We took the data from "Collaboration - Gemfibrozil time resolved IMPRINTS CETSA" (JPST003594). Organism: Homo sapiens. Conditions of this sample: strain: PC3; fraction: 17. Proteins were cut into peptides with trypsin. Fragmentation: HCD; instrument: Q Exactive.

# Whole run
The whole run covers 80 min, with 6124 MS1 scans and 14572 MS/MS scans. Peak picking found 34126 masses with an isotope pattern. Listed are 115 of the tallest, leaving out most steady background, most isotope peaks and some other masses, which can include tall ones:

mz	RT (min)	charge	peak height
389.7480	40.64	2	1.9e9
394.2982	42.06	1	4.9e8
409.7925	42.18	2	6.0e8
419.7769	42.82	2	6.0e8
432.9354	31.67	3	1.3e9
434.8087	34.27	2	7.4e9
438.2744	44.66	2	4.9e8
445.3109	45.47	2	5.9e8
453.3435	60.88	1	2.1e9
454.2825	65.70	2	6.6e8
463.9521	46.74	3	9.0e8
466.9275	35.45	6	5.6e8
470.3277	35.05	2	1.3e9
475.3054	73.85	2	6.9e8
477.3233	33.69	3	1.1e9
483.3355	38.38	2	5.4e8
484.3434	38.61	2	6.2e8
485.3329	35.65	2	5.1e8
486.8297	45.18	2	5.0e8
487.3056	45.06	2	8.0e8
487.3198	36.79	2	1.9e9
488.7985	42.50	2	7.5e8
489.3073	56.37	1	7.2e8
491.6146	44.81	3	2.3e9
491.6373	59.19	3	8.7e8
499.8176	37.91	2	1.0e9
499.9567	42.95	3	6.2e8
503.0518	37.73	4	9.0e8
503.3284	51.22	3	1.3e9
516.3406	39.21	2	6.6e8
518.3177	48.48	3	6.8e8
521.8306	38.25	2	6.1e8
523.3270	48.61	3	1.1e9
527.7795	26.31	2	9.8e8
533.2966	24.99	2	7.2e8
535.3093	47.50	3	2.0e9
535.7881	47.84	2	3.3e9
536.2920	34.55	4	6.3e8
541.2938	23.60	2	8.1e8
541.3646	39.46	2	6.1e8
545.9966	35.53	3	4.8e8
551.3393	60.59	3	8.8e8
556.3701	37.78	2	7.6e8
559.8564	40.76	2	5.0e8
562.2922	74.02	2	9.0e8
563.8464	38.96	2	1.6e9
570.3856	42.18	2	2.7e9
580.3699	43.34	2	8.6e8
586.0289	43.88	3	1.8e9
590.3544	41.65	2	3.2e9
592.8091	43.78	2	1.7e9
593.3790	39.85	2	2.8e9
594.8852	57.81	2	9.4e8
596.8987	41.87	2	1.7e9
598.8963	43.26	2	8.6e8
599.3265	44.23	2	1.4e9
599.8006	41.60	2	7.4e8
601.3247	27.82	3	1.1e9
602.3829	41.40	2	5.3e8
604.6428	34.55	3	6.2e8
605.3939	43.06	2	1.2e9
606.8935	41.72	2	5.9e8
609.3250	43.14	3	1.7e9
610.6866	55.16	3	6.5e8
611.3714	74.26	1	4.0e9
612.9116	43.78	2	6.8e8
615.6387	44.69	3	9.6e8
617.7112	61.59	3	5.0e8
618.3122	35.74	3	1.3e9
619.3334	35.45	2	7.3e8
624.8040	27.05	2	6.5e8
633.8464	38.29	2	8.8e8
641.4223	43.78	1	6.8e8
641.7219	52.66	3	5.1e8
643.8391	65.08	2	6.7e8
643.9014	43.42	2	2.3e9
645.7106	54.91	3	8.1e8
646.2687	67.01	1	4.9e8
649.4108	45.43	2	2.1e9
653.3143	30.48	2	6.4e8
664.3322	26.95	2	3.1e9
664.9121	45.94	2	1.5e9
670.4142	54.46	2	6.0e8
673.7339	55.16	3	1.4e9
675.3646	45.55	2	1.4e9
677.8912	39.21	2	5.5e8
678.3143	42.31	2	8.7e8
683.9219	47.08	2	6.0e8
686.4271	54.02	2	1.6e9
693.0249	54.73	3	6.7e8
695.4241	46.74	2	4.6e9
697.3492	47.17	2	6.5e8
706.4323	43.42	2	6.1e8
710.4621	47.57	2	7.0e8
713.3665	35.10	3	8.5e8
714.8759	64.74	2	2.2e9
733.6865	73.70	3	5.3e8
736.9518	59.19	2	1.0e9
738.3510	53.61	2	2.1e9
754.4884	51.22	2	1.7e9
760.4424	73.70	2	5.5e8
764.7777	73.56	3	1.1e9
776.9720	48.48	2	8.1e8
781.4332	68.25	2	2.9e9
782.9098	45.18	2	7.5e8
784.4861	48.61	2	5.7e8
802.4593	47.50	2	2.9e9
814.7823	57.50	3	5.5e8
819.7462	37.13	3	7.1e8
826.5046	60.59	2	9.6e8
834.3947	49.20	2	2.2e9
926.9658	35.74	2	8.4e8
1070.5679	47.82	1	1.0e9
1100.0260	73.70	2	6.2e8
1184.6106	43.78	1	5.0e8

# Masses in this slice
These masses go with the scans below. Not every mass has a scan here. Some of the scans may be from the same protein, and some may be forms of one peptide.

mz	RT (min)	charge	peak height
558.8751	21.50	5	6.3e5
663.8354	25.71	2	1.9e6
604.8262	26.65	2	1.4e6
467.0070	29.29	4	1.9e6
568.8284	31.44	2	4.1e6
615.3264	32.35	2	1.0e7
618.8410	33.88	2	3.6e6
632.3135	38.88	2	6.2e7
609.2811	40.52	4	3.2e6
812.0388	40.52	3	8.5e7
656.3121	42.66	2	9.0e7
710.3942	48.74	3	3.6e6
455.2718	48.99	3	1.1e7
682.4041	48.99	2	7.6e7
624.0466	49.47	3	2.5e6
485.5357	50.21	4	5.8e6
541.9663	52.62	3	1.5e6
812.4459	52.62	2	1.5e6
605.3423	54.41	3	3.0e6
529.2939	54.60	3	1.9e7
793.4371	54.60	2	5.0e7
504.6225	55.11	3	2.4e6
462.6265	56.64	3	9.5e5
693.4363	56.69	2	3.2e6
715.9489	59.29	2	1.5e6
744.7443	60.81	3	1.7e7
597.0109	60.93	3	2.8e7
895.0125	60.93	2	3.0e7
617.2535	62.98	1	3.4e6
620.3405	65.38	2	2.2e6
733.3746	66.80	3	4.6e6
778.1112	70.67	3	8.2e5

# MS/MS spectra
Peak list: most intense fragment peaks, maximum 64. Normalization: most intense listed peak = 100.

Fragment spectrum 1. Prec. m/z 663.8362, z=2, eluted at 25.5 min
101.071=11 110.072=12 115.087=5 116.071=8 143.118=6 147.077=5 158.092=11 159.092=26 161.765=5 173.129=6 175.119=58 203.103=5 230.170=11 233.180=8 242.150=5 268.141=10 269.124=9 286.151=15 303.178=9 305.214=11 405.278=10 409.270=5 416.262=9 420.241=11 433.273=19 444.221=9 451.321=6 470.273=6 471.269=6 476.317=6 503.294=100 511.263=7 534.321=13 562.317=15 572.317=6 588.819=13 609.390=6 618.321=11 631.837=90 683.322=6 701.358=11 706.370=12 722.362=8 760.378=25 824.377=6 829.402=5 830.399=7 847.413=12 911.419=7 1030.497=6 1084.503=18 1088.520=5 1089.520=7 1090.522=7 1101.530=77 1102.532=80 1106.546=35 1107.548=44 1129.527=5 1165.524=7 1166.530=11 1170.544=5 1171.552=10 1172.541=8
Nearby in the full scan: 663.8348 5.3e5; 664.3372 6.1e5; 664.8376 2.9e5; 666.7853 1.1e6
Rank 1: (+304.21)-QEM(+15.99)DSLQR 99%
Peak assignments:
ion	m/z
y4	503.294
prec-CH4SO 2+	631.837
y1	175.119
b4-CH4SO	760.378
b1	433.273
b2	562.317
y2-NH3	286.151
a2	534.321
b5-CH4SO	847.413
y1-NH3	158.092
y6-CH4SO	701.358
y5	618.321
intact tag	305.214
immonium Q	101.071
a1	405.278
y3	416.262
y2	303.178
b5	911.419
y7-CH4SO	830.399
b4	824.377

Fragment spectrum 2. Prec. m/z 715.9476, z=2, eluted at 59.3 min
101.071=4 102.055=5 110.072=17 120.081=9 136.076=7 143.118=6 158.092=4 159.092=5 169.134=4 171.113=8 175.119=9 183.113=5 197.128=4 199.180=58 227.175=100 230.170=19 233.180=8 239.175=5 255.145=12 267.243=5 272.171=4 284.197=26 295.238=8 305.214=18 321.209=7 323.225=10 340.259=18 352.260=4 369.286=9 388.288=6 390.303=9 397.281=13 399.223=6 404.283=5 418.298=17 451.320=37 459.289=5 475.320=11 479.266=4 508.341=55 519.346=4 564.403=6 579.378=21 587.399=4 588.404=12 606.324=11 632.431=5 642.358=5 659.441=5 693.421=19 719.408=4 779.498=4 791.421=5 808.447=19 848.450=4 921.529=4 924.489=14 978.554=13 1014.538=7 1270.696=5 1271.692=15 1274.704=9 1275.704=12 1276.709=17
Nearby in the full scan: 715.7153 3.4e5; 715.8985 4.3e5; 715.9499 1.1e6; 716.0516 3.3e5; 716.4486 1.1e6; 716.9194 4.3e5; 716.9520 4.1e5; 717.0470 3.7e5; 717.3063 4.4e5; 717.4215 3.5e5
Rank 1: ILLLGLDNAGK(+304.21) 98%
Peak assignments:
ion	m/z
b2	227.175
a2	199.180
y2	508.341
y1	451.320
internal LLG	284.197
y3	579.378
y4	693.421
y5	808.447
b3	340.259
intact tag	305.214
internal LLLG	397.281
y7	978.554
internal LG	171.113
internal LGLD	399.223
internal LG-CO	143.118
y5-NH3	791.421
y6	921.529

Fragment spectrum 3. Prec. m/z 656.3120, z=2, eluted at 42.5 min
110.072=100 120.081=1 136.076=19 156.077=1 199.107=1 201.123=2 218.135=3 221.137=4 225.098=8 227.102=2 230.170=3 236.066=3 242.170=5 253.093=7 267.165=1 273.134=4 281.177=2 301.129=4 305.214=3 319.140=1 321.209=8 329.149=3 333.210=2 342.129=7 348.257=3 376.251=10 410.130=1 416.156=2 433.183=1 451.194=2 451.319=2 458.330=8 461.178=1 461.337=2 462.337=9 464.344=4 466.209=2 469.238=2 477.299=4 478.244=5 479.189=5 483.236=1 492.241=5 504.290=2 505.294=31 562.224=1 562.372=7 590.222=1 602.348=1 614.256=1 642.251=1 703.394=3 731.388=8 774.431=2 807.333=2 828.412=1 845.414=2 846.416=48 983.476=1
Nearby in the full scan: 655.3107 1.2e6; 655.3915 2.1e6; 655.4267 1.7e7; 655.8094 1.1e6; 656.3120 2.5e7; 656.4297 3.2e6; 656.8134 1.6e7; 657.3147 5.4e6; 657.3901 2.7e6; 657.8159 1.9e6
Rank 1: (+304.21)-AEPEDHYF 95%
Peak assignments:
ion	m/z
immonium H	110.072
b5	846.416
b2	505.294
immonium Y	136.076
b1	376.251
b4	731.388
internal DH-CO	225.098
internal PED	342.129
internal DH	253.093
internal PEDH	479.189
b6 2+	492.241
internal HY	301.129
a2	477.299
internal HY-CO	273.134
y2	329.149
a1	348.257
a4	703.394
intact tag	305.214
y6	807.333
internal DHY	416.156
y3	466.209
internal EP	227.102
b3	602.348
b5-H2O	828.412
internal PEDHY	642.251
internal EP-CO	199.107
b6-H2O 2+	483.236
b6	983.476
immonium F	120.081

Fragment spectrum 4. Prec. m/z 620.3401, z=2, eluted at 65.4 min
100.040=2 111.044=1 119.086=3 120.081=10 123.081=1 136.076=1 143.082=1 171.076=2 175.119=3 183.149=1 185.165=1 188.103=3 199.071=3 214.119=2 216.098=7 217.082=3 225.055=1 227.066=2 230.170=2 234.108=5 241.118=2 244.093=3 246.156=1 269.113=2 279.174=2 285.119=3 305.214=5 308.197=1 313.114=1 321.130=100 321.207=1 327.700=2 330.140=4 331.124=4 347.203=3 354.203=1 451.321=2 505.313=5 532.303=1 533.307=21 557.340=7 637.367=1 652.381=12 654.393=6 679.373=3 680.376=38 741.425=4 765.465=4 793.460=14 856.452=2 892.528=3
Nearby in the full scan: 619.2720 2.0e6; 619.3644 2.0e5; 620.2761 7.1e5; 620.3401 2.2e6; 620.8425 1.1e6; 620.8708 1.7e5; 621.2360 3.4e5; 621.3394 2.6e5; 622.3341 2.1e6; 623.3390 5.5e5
Rank 1: (+304.21)-PMFIVNTN 98%
Peak assignments:
ion	m/z
b3	680.376
b2	533.307
b4	793.460
a3	652.381
immonium F	120.081
y2-H2O	216.098
y2	234.108
intact tag	305.214
a2	505.313
y3-H2O	330.140
a4	765.465
y3-NH3	331.124
y2-NH3	217.082
b5	892.528

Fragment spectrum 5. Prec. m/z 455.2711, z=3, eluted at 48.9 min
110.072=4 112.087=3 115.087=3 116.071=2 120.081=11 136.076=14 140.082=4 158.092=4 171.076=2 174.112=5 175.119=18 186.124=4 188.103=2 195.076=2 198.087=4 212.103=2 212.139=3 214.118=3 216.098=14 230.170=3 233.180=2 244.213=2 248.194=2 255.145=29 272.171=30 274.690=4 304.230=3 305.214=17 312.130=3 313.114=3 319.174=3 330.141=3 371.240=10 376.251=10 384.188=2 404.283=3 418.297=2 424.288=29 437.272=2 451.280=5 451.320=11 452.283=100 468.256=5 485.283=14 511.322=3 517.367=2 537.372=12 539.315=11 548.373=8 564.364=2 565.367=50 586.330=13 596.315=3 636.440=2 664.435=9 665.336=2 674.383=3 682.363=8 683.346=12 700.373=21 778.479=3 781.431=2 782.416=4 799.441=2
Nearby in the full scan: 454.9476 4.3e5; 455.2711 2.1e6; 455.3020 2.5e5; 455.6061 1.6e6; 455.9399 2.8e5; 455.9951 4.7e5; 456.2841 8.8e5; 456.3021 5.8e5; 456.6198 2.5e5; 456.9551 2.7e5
Rank 1: (+304.21)-FIVNTNVPR 99%
Peak assignments:
ion	m/z
b1	452.283
b2	565.367
y2	272.171
a1	424.288
y2-NH3	255.145
y6	700.373
y1	175.119
intact tag	305.214
y4	485.283
internal NT	216.098
y5	586.330
y6-NH3	683.346
a2	537.372
immonium F	120.081
y3	371.240
b3	664.435
y6-H2O	682.363
y4-NH3	468.256
y7-NH3	782.416
y1-NH3	158.092
internal NT-H2O	198.087
y3 2+	186.124
immonium R-NH3	112.087
internal VN	214.118
internal NTN	330.141
internal NTN-H2O	312.130
b4	778.479
y7	799.441
internal NT-CO	188.103
y7-H2O	781.431
a3	636.440

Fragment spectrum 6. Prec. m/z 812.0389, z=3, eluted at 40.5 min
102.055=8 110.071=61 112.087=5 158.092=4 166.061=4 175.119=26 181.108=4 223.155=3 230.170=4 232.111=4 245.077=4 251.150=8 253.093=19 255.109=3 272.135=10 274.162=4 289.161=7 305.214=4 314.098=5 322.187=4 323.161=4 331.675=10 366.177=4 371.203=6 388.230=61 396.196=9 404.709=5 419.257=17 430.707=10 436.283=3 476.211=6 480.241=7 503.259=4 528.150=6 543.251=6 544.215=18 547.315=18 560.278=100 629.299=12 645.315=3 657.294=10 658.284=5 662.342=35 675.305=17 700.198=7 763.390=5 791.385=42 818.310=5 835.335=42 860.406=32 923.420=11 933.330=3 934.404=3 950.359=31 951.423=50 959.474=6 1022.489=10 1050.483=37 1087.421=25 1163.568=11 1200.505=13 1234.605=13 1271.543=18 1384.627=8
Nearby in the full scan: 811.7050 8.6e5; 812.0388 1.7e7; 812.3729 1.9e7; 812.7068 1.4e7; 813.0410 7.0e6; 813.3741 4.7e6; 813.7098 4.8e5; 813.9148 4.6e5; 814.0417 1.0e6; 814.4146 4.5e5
Rank 1: (+304.21)-NQDEC(+57.02)VIALHDC(+57.02)N(+0.98)GDVNR 99%
Peak assignments:
ion	m/z
y5	560.278
immonium H	110.071
y3	388.230
b5	951.423
b4	791.385
y7	835.335
b6	1050.483
b3	662.342
y8	950.359
y1	175.119
y9	1087.421
internal HD	253.093
b2	547.315
y11	1271.543
y9 2+	544.215
y6	675.305
b1	419.257
b8	1234.605
y10	1200.505
a5	923.420
b7	1163.568
y2-NH3	272.135
a6	1022.489
y6-H2O	657.294
internal LH	251.150
y12	1384.627
immonium E	102.055
y2	289.161
internal HDC(+57.02)N(+0.98)	528.150
y3-NH3	371.203
y5-NH3	543.251
y6-NH3	658.284
y7-NH3	818.310
a4	763.390
immonium R-NH3	112.087
y1-NH3	158.092
internal LHD	366.177
internal ALH	322.187
intact tag	305.214
y4	503.259
internal DE	245.077
internal LH-CO	223.155
y8-NH3	933.330
b3-NH3	645.315

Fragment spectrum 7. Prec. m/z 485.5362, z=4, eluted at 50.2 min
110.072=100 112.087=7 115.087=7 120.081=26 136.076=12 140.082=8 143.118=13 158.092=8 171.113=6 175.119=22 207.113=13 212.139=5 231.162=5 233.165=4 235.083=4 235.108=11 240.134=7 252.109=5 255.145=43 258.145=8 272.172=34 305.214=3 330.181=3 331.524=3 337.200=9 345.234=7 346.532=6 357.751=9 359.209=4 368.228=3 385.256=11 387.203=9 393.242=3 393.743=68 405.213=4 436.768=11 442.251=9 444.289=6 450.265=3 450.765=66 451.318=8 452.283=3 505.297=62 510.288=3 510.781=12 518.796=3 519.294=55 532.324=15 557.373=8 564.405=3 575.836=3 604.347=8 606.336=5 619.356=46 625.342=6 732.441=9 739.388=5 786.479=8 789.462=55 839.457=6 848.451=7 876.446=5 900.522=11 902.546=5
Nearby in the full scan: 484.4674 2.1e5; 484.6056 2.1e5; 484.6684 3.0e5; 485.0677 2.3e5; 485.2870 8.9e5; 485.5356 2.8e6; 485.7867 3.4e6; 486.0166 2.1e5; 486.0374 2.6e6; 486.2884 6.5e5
Rank 1: (+304.21)-RLPN(+0.98)NHIGISFIPR 95%
Peak assignments:
ion	m/z
immonium H	110.072
b4 2+	393.743
b5 2+	450.765
b6 2+	519.294
y7	789.462
y5	619.356
y2-NH3	255.145
y2	272.172
immonium F	120.081
y1	175.119
y4	532.324
internal SF-CO	207.113
internal IG-CO	143.118
b6-NH3 2+	510.781
y3	385.256
b5	900.522
internal SF	235.108
y6	732.441
b5-NH3 2+	442.251
internal GIS	258.145
b2-NH3	557.373
b8 2+	604.347
y1-NH3	158.092
b4	786.479
immonium R-NH3	112.087
internal GIS-H2O	240.134
internal IG	171.113
b6 3+	346.532
internal NH	252.109
y8	902.546
b1 2+	231.162
internal GISF	405.213
b6-H2O 2+	510.288
intact tag	305.214
b7 2+	575.836
y3-NH3	368.228

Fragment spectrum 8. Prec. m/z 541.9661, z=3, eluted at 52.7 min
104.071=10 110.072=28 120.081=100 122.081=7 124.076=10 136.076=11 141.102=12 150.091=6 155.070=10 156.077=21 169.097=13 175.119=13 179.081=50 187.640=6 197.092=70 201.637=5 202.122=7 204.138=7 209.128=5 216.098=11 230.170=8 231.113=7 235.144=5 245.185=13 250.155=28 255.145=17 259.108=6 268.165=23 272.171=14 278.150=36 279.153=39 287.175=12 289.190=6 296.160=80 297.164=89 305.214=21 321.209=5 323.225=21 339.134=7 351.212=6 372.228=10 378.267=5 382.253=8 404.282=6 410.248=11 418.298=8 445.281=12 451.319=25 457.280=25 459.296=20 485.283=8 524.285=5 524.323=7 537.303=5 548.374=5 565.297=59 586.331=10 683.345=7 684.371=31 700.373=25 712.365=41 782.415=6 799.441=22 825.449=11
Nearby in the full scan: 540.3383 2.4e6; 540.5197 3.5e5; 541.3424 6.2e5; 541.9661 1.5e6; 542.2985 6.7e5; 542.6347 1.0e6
Against scan 5, this peptide measures about 260.09 Da heavier. The peaks in common include scan 5's y1, y2, y4, y5, y6 and y7. Moved by the same mass: scan 5's b1 to 712.365 (b3 here), b2 to 825.449 (b4 here).
Rank 1: (+304.21)-PM(+31.99)FIVNTNVPR 90%
Peak assignments:
ion	m/z
immonium F	120.081
b2	565.297
b3	712.365
a3	684.371
y6	700.373
y7	799.441
intact tag	305.214
y2-NH3	255.145
y2	272.171
y1	175.119
b4	825.449
y5	586.331
y4	485.283
y6-NH3	683.345
y7-NH3	782.415
a2	537.303

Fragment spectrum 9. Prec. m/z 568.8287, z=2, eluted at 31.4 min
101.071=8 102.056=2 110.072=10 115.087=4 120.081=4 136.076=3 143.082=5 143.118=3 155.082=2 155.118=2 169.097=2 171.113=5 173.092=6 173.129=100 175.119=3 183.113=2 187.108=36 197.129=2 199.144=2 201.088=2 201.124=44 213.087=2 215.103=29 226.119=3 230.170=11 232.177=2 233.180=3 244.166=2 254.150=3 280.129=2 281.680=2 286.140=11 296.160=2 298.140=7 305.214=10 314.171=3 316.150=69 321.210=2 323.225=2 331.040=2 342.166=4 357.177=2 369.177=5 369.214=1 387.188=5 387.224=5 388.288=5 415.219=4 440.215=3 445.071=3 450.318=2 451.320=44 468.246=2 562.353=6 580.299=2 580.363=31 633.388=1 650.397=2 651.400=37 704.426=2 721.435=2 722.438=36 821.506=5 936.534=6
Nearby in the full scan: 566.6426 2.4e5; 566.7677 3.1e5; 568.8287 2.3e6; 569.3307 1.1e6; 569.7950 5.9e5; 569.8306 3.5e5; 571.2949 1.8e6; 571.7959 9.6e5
Rank 1: TVDVAAEK(+304.21) 99%
Peak assignments:
ion	m/z
a2	173.129
b3	316.150
b2	201.124
y1	451.320
y3	651.400
y4	722.438
internal VD-CO	187.108
y2	580.363
internal VD	215.103
internal DVA	286.140
intact tag	305.214
b3-H2O	298.140
y2-H2O	562.353
y6	936.534
internal AE-CO	173.092
internal VA	171.113
a4	387.224
y5	821.506
internal AA	143.082
internal AA-CO	115.087
b4	415.219
internal VA-CO	143.118
internal VDV	314.171
b2-H2O	183.113
b5-H2O	468.246
immonium E	102.056
internal DVAA	357.177
internal AE	201.088
y4-H2O	704.426
y3-H2O	633.388

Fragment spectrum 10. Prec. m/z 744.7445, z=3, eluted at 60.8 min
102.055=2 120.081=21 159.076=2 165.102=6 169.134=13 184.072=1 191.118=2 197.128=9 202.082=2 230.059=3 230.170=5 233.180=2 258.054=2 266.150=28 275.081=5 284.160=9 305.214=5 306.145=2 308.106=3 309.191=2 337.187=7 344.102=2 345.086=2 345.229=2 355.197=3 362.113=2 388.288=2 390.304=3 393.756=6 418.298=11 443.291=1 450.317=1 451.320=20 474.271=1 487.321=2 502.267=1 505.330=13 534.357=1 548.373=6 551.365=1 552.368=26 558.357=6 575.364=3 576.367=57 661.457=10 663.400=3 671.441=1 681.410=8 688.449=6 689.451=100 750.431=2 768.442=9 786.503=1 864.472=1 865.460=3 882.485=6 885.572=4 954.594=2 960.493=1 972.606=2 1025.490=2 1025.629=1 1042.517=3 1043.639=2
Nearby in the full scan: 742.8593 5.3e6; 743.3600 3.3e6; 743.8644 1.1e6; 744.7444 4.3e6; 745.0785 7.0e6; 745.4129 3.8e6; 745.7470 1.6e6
Rank 1: (+304.21)-LSAIPVSAFC(+57.02)NSETK(+304.21) 99%
Peak assignments:
ion	m/z
b4	689.451
b3	576.367
internal PVS-H2O	266.150
y2	552.368
immonium F	120.081
y1	451.320
internal PV-CO	169.134
b2	505.330
b1	418.298
a4	661.457
internal PVS	284.160
y4	768.442
internal PV	197.128
y3	681.410
b3-H2O	558.357
y5	882.485
a3	548.373
intact tag	305.214
internal C(+57.02)N	275.081
b6	885.572
y3-H2O	663.400
y6	1042.517
y5-NH3	865.460
internal FC(+57.02)	308.106
a1	390.304
internal PVSA	355.197
b8	1043.639
internal C(+57.02)NS	362.113
internal NS	202.082
b2-H2O	487.321
y6-NH3	1025.490
b7	972.606
y4-H2O	750.431
internal C(+57.02)NS-H2O	344.102
b7-H2O	954.594
internal SA	159.076
internal SAF	306.145
immonium E	102.055
b8-H2O	1025.629
y5-H2O	864.472
b5	786.503
y2-H2O	534.357
internal NS-H2O	184.072
internal PVSAF	502.267
b4-H2O	671.441

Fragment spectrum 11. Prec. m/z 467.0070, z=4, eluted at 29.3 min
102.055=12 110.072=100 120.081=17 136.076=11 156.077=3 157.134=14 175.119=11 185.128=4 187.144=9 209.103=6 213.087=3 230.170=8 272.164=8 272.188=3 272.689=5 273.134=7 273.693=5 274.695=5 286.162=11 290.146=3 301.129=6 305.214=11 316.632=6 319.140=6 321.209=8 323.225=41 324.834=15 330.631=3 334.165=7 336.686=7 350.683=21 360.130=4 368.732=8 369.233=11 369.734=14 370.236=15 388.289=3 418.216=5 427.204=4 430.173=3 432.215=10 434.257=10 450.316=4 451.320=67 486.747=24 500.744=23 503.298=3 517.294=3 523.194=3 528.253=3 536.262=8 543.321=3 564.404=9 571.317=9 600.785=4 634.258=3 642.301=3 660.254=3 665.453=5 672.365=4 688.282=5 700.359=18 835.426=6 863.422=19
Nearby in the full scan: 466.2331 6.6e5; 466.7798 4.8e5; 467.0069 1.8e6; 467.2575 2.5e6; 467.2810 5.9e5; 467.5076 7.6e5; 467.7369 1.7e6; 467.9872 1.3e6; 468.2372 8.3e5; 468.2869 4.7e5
Rank 1: not identified

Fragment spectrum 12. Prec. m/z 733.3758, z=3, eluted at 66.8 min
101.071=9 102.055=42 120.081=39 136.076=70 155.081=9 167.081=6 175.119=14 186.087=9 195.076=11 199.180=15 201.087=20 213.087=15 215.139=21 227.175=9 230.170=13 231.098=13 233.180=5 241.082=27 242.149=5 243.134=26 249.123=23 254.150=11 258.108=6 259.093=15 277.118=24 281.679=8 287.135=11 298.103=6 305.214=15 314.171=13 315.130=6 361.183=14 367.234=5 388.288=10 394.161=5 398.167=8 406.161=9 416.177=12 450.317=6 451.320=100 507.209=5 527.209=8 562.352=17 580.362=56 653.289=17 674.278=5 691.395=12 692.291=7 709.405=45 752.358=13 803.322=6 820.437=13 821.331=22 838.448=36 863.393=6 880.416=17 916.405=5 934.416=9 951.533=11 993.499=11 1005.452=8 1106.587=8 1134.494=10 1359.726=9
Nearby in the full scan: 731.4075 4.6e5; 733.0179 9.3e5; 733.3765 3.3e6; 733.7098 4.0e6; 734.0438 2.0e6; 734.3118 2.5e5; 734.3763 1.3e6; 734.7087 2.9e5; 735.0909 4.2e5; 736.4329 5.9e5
Rank 1: FEETGQELAELLEEEK(+304.21) 99%
Peak assignments:
ion	m/z
y1	451.320
y2	580.362
y3	709.405
immonium E	102.055
immonium F	120.081
y4	838.448
internal EE-H2O	241.082
internal EL	243.134
b2	277.118
a2	249.123
b7	821.331
internal EL-CO	215.139
internal AE	201.087
y2-H2O	562.352
internal ET-H2O	213.087
internal EE	259.093
intact tag	305.214
internal LL-CO	199.180
internal ET	231.098
y4-H2O	820.437
internal ELA	314.171
internal ETGQ	416.177
y3-H2O	691.395
y5	951.533
internal TGQ	287.135
b10	1134.494
immonium Q	101.071
b3	406.161
internal GQ	186.087
internal LL	227.175
b8	934.416
y2-H2O 2+	281.679
b9	1005.452
b6	692.291
internal QE	258.108
internal GQE	315.130
b7-H2O	803.322
b4	507.209
b6-H2O	674.278
b8-H2O	916.405

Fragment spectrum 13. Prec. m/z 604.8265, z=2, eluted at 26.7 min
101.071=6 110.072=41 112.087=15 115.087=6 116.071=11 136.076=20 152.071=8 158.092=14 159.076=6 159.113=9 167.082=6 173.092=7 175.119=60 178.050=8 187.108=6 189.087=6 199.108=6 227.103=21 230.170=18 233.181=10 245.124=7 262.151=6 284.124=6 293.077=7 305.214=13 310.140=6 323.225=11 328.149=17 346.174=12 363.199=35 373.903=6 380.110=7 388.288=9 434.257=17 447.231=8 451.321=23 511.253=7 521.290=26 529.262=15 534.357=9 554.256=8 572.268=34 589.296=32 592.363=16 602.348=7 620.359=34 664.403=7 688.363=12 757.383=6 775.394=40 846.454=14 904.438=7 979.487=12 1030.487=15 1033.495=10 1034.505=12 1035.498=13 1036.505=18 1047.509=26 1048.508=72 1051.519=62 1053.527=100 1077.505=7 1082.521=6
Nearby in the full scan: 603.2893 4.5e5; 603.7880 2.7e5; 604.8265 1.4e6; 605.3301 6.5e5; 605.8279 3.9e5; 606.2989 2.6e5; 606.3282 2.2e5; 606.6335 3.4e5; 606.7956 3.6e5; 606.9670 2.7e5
Rank 1: (+304.21)-ESVPETSR 99%
Peak assignments:
ion	m/z
y1	175.119
y7	775.394
y3	363.199
b3	620.359
y5-NH3	572.268
y5	589.296
b2	521.290
internal PET	328.149
b1	434.257
a3	592.363
immonium R-NH3	112.087
y1-NH3	158.092
b5	846.454
intact tag	305.214
y3-NH3	346.174
y6	688.363
b3-H2O	602.348
y2-NH3	245.124
y2	262.151
internal PET-H2O	310.140
y7-H2O	757.383

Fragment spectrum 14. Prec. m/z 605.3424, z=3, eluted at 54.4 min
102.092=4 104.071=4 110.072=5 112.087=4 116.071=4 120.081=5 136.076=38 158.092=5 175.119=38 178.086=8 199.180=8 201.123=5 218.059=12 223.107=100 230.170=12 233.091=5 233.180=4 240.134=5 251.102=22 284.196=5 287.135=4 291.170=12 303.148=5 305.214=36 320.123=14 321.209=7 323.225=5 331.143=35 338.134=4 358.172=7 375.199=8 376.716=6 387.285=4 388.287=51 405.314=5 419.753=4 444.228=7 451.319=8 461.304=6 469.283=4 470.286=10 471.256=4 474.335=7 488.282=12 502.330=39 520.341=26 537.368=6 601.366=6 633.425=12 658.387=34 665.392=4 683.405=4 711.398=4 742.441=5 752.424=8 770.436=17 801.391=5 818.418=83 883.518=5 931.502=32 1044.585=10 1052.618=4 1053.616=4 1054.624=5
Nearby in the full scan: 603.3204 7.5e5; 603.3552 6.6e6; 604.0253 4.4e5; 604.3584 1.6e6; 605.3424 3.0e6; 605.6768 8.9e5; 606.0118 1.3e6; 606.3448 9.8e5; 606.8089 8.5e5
Rank 1: SYSK(+304.21)LLC(+57.02)GLLAER 99%
Peak assignments:
ion	m/z
a2	223.107
y7	818.418
internal SK(+304.21)-H2O	502.330
y1	175.119
immonium Y	136.076
intact tag	305.214
internal LC(+57.02)G	331.143
y6	658.387
y8	931.502
internal SK(+304.21)	520.341
b2	251.102
b4	770.436
b3-H2O	320.123
internal C(+57.02)G	218.059
y4	488.282
internal SK(+304.21)L	633.425
y9	1044.585
y3	375.199
b4-H2O	752.424
internal LLC(+57.02)G	444.228
y3-NH3	358.172
y5	601.366
b4-H2O 2+	376.716
b5	883.518
y1-NH3	158.092
a4	742.441
y7-NH3	801.391
b2-H2O	233.091
internal GLL	284.196
b3	338.134
internal YSK(+304.21)-H2O	665.392
y4-NH3	471.256
y2-NH3	287.135
internal YSK(+304.21)	683.405
immonium R-NH3	112.087

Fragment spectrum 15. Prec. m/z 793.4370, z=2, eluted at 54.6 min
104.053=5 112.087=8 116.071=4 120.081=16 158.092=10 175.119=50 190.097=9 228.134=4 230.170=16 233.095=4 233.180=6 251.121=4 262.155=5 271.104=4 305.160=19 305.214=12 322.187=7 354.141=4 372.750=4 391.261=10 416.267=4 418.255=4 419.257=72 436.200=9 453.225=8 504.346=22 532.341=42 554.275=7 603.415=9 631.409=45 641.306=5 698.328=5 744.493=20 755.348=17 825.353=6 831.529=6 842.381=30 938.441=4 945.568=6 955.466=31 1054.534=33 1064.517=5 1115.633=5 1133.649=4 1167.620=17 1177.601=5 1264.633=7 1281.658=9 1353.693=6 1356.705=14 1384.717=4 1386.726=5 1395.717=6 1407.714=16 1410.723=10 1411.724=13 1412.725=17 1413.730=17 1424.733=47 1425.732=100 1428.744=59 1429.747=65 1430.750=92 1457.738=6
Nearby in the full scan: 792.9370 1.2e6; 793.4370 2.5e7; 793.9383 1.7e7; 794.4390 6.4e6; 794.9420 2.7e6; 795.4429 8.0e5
Rank 1: (+304.21)-NIVLSGGSTMFR 99%
Peak assignments:
ion	m/z
b1	419.257
y1	175.119
b3	631.409
b2	532.341
y10	1054.534
y9	955.466
y8	842.381
a2	504.346
b4	744.493
y2-NH3	305.160
y7	755.348
y11	1167.620
immonium F	120.081
intact tag	305.214
y1-NH3	158.092
a1	391.261
y3-NH3	436.200
a3	603.415
y3	453.225
immonium R-NH3	112.087
y4	554.275
y2	322.187
b7	945.568
y8-NH3	825.353
b5	831.529
immonium M	104.053
y6	698.328
y5	641.306
b9-H2O	1115.633
b9	1133.649
y9-NH3	938.441
internal TM	233.095

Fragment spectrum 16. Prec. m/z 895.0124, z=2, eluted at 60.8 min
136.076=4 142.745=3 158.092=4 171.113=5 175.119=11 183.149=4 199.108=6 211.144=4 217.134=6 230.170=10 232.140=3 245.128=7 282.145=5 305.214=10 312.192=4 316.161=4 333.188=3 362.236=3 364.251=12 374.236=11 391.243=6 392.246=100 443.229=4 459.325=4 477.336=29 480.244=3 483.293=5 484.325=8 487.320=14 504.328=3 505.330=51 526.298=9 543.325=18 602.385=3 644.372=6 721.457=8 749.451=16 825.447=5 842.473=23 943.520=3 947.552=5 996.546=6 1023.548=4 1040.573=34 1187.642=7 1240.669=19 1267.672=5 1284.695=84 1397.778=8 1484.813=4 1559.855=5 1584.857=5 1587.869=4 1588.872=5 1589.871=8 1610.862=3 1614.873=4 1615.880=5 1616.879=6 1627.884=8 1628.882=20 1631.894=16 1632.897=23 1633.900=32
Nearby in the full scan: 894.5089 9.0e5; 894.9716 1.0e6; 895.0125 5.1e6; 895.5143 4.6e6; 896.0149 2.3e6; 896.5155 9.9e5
Rank 1: (+304.21)-SIPFPTPTTPLTGR 99%
Peak assignments:
ion	m/z
b1	392.246
y12	1284.695
b2	505.330
y10	1040.573
a2	477.336
y8	842.473
y5	543.325
b4	749.451
b2-H2O	487.320
a1	364.251
y1	175.119
intact tag	305.214
y5-NH3	526.298
y13	1397.778
a4	721.457
y11	1187.642
internal PF	245.128
internal PF-CO	217.134
internal PT	199.108
y6	644.372
y12-NH3	1267.672
b6	947.552
y8-NH3	825.447
internal PT-CO	171.113
internal IP	211.144
internal TPL	312.192
y1-NH3	158.092
y10-NH3	1023.548
internal PFPT	443.229
y3-NH3	316.161
internal IP-CO	183.149
y3	333.188
y9	943.520
y2	232.140
b3	602.385

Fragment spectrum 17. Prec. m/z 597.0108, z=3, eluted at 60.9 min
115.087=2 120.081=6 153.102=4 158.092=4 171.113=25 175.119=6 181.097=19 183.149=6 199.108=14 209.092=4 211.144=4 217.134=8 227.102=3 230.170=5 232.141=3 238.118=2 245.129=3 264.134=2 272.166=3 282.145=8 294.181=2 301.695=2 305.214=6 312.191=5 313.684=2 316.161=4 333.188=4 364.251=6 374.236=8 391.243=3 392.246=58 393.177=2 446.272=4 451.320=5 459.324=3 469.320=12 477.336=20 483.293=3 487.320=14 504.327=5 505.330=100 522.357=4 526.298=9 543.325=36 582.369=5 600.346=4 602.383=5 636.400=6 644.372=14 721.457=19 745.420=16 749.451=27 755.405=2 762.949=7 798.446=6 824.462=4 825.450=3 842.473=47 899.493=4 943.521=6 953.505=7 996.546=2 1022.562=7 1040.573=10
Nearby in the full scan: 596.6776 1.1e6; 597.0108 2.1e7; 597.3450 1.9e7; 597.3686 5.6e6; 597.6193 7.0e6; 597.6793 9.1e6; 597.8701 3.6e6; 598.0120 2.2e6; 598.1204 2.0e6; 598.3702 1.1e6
Same neutral mass as scan 16, at another charge and at about the same time. Recurring here: scan 16's y1, y2, y3, y5, y6, y8, y9 and y10.
Rank 1: (+304.21)-SIPFPTPTTPLTGR 99%
Peak assignments:
ion	m/z
b2	505.330
b1	392.246
y8	842.473
y5	543.325
b4	749.451
internal PT-CO	171.113
a2	477.336
internal PT-H2O	181.097
a4	721.457
y7	745.420
b2-H2O	487.320
y6	644.372
internal PT	199.108
y10	1040.573
y5-NH3	526.298
internal PF-CO	217.134
y10-H2O	1022.562
a1	364.251
intact tag	305.214
internal IP-CO	183.149
y1	175.119
y9	943.521
immonium F	120.081
b3	602.383
internal TPL	312.191
y3-NH3	316.161
y8-H2O	824.462
internal IP	211.144
y3	333.188
y4	446.272
y1-NH3	158.092
internal PF	245.129
y5 2+	272.166
y8-NH3	825.450
y2	232.141
internal TPL-H2O	294.181
y6-H2O 2+	313.684

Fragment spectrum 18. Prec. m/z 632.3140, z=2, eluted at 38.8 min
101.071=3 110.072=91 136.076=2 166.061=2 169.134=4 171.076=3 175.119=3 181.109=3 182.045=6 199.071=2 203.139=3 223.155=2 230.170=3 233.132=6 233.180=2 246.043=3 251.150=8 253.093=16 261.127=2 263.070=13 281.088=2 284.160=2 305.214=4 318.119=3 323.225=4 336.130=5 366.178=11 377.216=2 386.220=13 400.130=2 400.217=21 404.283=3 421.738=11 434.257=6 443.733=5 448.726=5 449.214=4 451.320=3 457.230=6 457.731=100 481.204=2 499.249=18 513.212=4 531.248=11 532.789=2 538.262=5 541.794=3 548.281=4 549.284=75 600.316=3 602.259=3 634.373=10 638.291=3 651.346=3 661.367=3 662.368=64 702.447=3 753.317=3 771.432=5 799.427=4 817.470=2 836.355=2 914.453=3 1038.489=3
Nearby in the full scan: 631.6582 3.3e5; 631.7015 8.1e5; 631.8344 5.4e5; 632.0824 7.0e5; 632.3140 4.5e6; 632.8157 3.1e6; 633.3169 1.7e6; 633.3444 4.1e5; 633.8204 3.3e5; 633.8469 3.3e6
Rank 1: (+304.21)-EDLHDM(+15.99)LA 95%
Peak assignments:
ion	m/z
b5 2+	457.731
immonium H	110.072
b2	549.284
b3	662.368
b4 2+	400.217
internal HD	253.093
internal DM(+15.99)	263.070
internal DLH	366.178
b6 2+	531.248
a3	634.373
internal LH	251.150
b1	434.257
internal M(+15.99)L-CO	233.132
a4	771.432
y5-CH4SO	538.262
b5-H2O 2+	448.726
internal LHDM(+15.99)	513.212
b4	799.427
intact tag	305.214
b5	914.453
y2	203.139
y5	602.259
y6-CH4SO	651.346
prec-CH4SO 2+	600.316
internal HDM(+15.99)	400.130
internal LH-CO	223.155
internal DLHD	481.204
internal M(+15.99)L	261.127

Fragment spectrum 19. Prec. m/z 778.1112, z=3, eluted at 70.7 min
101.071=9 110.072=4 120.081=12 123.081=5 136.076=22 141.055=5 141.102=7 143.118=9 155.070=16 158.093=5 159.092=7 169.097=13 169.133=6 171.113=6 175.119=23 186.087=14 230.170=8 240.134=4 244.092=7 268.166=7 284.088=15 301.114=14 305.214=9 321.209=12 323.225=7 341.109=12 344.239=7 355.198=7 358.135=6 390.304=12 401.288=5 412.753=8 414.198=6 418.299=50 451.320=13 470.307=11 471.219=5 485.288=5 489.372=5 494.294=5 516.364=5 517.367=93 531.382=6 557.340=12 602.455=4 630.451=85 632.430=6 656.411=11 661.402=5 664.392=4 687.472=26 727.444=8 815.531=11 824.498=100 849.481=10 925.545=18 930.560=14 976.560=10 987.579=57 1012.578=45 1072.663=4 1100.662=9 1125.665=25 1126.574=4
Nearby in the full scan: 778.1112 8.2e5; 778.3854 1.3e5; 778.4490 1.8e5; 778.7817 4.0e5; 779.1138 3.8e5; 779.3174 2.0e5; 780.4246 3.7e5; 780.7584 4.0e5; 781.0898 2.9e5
Rank 1: unassigned

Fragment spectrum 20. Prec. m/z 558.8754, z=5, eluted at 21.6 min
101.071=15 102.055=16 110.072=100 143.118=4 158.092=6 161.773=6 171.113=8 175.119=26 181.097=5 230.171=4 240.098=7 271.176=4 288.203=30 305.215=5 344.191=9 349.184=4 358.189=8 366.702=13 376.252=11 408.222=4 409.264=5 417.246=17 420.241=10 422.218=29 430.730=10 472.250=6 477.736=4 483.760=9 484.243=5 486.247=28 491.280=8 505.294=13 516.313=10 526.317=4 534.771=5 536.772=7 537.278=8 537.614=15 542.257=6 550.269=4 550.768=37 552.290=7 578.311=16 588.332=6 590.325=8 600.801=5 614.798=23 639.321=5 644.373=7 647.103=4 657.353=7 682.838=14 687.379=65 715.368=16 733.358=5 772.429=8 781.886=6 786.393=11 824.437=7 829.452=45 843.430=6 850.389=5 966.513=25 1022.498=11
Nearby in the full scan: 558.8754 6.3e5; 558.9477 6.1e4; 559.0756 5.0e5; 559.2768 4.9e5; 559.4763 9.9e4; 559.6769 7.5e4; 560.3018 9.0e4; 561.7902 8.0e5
Rank 1: (+304.21)-DASHQQEQPTSSSHHGGAGAVEIR 99%
Peak assignments:
ion	m/z
immonium H	110.072
a4	687.379
y9	829.452
b7 2+	550.768
y2	288.203
b5 2+	422.218
b6 2+	486.247
y1	175.119
y10	966.513
b8 2+	614.798
y3	417.246
b4	715.368
b3	578.311
immonium E	102.055
immonium Q	101.071
y14 2+	682.838
b1	420.241
y4	516.313
y10 2+	483.760
b4 2+	358.189
y8	772.429
internal AV	171.113
b2	491.280
y6	644.373
y11 2+	552.290
y1-NH3	158.092
b7-NH3 2+	542.257
y16 2+	781.886
b5	843.430
y15 2+	733.358
y13 2+	639.321
intact tag	305.215
b4-H2O 2+	349.184
internal AV-CO	143.118
b6-NH3 2+	477.736
y2-NH3	271.176

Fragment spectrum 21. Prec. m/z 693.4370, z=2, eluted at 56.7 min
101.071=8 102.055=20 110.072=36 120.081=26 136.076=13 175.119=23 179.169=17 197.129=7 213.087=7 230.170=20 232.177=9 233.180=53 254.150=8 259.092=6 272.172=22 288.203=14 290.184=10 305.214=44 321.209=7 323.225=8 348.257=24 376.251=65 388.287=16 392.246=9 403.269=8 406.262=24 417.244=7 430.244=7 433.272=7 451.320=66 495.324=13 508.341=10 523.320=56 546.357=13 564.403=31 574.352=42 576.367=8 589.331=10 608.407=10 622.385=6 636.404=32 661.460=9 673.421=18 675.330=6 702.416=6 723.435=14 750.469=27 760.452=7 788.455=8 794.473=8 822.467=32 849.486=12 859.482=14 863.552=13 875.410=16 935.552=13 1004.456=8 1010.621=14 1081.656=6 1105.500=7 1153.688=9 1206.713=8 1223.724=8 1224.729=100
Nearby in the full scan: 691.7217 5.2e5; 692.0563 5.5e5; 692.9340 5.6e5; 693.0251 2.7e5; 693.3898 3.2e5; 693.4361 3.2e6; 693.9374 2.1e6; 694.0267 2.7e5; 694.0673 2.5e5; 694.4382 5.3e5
Rank 1: (+304.21)-AFLGELK(+304.21) 95%
Peak assignments:
ion	m/z
y1	451.320
b1	376.251
b2	523.320
intact tag	305.214
b3	636.404
b5	822.467
y2	564.403
y4	750.469
immonium F	120.081
a1	348.257
immonium E	102.055
y6	1010.621
y5	863.552
a2	495.324
b6	935.552
a3	608.407
a5	794.473

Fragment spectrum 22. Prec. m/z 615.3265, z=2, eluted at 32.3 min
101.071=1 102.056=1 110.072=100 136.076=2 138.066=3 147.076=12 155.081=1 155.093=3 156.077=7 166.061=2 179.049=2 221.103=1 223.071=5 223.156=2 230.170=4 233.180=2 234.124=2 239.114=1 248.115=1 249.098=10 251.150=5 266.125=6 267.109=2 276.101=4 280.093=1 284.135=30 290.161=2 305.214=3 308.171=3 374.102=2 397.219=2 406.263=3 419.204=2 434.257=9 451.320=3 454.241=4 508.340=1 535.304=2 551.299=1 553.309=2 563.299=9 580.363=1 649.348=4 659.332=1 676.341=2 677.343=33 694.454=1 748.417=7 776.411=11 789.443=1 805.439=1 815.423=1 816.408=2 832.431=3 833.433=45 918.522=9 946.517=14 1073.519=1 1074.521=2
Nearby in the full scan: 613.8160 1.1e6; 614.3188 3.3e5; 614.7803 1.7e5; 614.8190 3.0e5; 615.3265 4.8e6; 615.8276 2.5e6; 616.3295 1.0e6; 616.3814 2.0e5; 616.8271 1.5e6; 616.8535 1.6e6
Rank 1: (+304.21)-EENVGLHQ 99%
Peak assignments:
ion	m/z
immonium H	110.072
b5	833.433
b3	677.343
y2	284.135
b6	946.517
y1	147.076
b4	776.411
b1	434.257
a6	918.522
b2	563.299
a4	748.417
y2-H2O	266.125
internal LH	251.150
y4	454.241
a3	649.348
internal GLH	308.171
a1	406.263
intact tag	305.214
y2-NH3	267.109
internal LH-CO	223.156
b5-NH3	816.408
a2	535.304
y3	397.219
y5	553.309
b3-H2O	659.332
immonium E	102.056
b5-H2O	815.423
immonium Q	101.071
a5	805.439

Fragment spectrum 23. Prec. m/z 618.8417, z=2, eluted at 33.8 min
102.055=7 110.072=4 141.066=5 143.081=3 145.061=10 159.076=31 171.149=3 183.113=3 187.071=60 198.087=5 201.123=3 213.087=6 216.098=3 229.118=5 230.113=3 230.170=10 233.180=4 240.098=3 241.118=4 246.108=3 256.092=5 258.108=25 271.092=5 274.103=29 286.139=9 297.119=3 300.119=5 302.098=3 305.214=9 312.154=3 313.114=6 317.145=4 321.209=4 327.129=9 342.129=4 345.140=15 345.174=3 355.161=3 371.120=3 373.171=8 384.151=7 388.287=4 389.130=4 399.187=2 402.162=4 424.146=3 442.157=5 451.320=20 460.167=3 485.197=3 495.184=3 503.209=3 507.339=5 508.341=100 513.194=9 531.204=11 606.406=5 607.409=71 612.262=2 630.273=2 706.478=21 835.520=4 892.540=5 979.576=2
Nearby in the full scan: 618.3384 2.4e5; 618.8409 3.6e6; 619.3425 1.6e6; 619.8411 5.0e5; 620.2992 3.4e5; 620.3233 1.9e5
Rank 1: DAASGEVVGK(+304.21) 99%
Peak assignments:
ion	m/z
y2	508.341
y3	607.409
b2	187.071
a2	159.076
internal SGE	274.103
b3	258.108
y4	706.478
y1	451.320
b4	345.140
b6	531.204
internal SG	145.061
b6-H2O	513.194
intact tag	305.214
internal GEV	286.139
b4-H2O	327.129
internal SGEV	373.171
b5-H2O	384.151
immonium E	102.055
y6	892.540
internal SGE-H2O	256.092
internal EV	229.118
internal ASG-H2O	198.087
a4	317.145
b5	402.162
y5	835.520
a3	230.113
b3-H2O	240.098
internal ASG	216.098
a6	503.209
internal AA	143.081
internal EV-CO	201.123
b7-H2O	612.262
b7	630.273
y7	979.576

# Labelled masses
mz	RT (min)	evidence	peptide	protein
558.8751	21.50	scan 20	(+304.21)-DASHQQEQPTSSSHHGGAGAVEIR	BAD
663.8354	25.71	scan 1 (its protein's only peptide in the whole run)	(+304.21)-QEM(+15.99)DSLQR	GOLGA3 (rests on one peptide)
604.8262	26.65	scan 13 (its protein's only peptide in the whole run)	(+304.21)-ESVPETSR	SLC12A6 (rests on one peptide)
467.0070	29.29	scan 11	unlabelled	-
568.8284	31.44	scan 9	TVDVAAEK(+304.21)	SARNP
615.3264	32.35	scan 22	(+304.21)-EENVGLHQ	TPM4 (or a close relative)
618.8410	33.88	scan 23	DAASGEVVGK(+304.21)	THOP1
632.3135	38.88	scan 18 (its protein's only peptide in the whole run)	(+304.21)-EDLHDM(+15.99)LA	MYL9 (or a close relative) (rests on one peptide)
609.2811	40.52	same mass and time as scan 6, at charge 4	(+304.21)-NQDEC(+57.02)VIALHDC(+57.02)N(+0.98)GDVNR	UBAP2L
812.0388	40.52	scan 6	(+304.21)-NQDEC(+57.02)VIALHDC(+57.02)N(+0.98)GDVNR	UBAP2L
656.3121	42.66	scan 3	(+304.21)-AEPEDHYF	ACTR3 (or a close relative)
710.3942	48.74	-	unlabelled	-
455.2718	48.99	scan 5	(+304.21)-FIVNTNVPR	MIF
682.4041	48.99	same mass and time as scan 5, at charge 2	(+304.21)-FIVNTNVPR	MIF
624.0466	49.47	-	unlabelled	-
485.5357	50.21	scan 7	(+304.21)-RLPN(+0.98)NHIGISFIPR	FLNB
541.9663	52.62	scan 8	(+304.21)-PM(+31.99)FIVNTNVPR	MIF
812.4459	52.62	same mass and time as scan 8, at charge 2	(+304.21)-PM(+31.99)FIVNTNVPR	MIF
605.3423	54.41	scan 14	SYSK(+304.21)LLC(+57.02)GLLAER	MIF
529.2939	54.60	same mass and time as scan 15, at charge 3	(+304.21)-NIVLSGGSTMFR	ACTR3
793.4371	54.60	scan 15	(+304.21)-NIVLSGGSTMFR	ACTR3
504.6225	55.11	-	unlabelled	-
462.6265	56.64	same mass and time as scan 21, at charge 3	(+304.21)-AFLGELK(+304.21)	PRKDC
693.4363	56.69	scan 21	(+304.21)-AFLGELK(+304.21)	PRKDC
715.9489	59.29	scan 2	ILLLGLDNAGK(+304.21)	ARL3 (or a close relative)
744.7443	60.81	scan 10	(+304.21)-LSAIPVSAFC(+57.02)NSETK(+304.21)	KYAT3
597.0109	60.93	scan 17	(+304.21)-SIPFPTPTTPLTGR	UBAP2L
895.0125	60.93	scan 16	(+304.21)-SIPFPTPTTPLTGR	UBAP2L
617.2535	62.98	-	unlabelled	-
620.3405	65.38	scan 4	(+304.21)-PMFIVNTN	MIF
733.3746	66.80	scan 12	FEETGQELAELLEEEK(+304.21)	ARL3
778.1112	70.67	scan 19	unlabelled	-

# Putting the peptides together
- Scans 2 and 12: 2 peptides of ADP-ribosylation factor-like protein 3 (ARL3, P36405). These scans cover residues 20-30 and 100-115 of its 182 residues. 1 of the peptides could also come from a close relative.
- Scans 3 and 15: 2 peptides of Actin-related protein 3 (ACTR3, P61158). These scans cover residues 103-110 and 318-329 of its 418 residues. 1 of the peptides could also come from a close relative.
- Scans 4, 5, 8 and 14: 4 peptides of Macrophage migration inhibitory factor (MIF, P14174). These scans cover residues 2-12 and 75-87 of its 115 residues.
- Scans 6, 16 and 17: 2 peptides of Ubiquitin-associated protein 2-like (UBAP2L, Q14157). These scans cover residues 64-81 and 836-849 of its 1087 residues.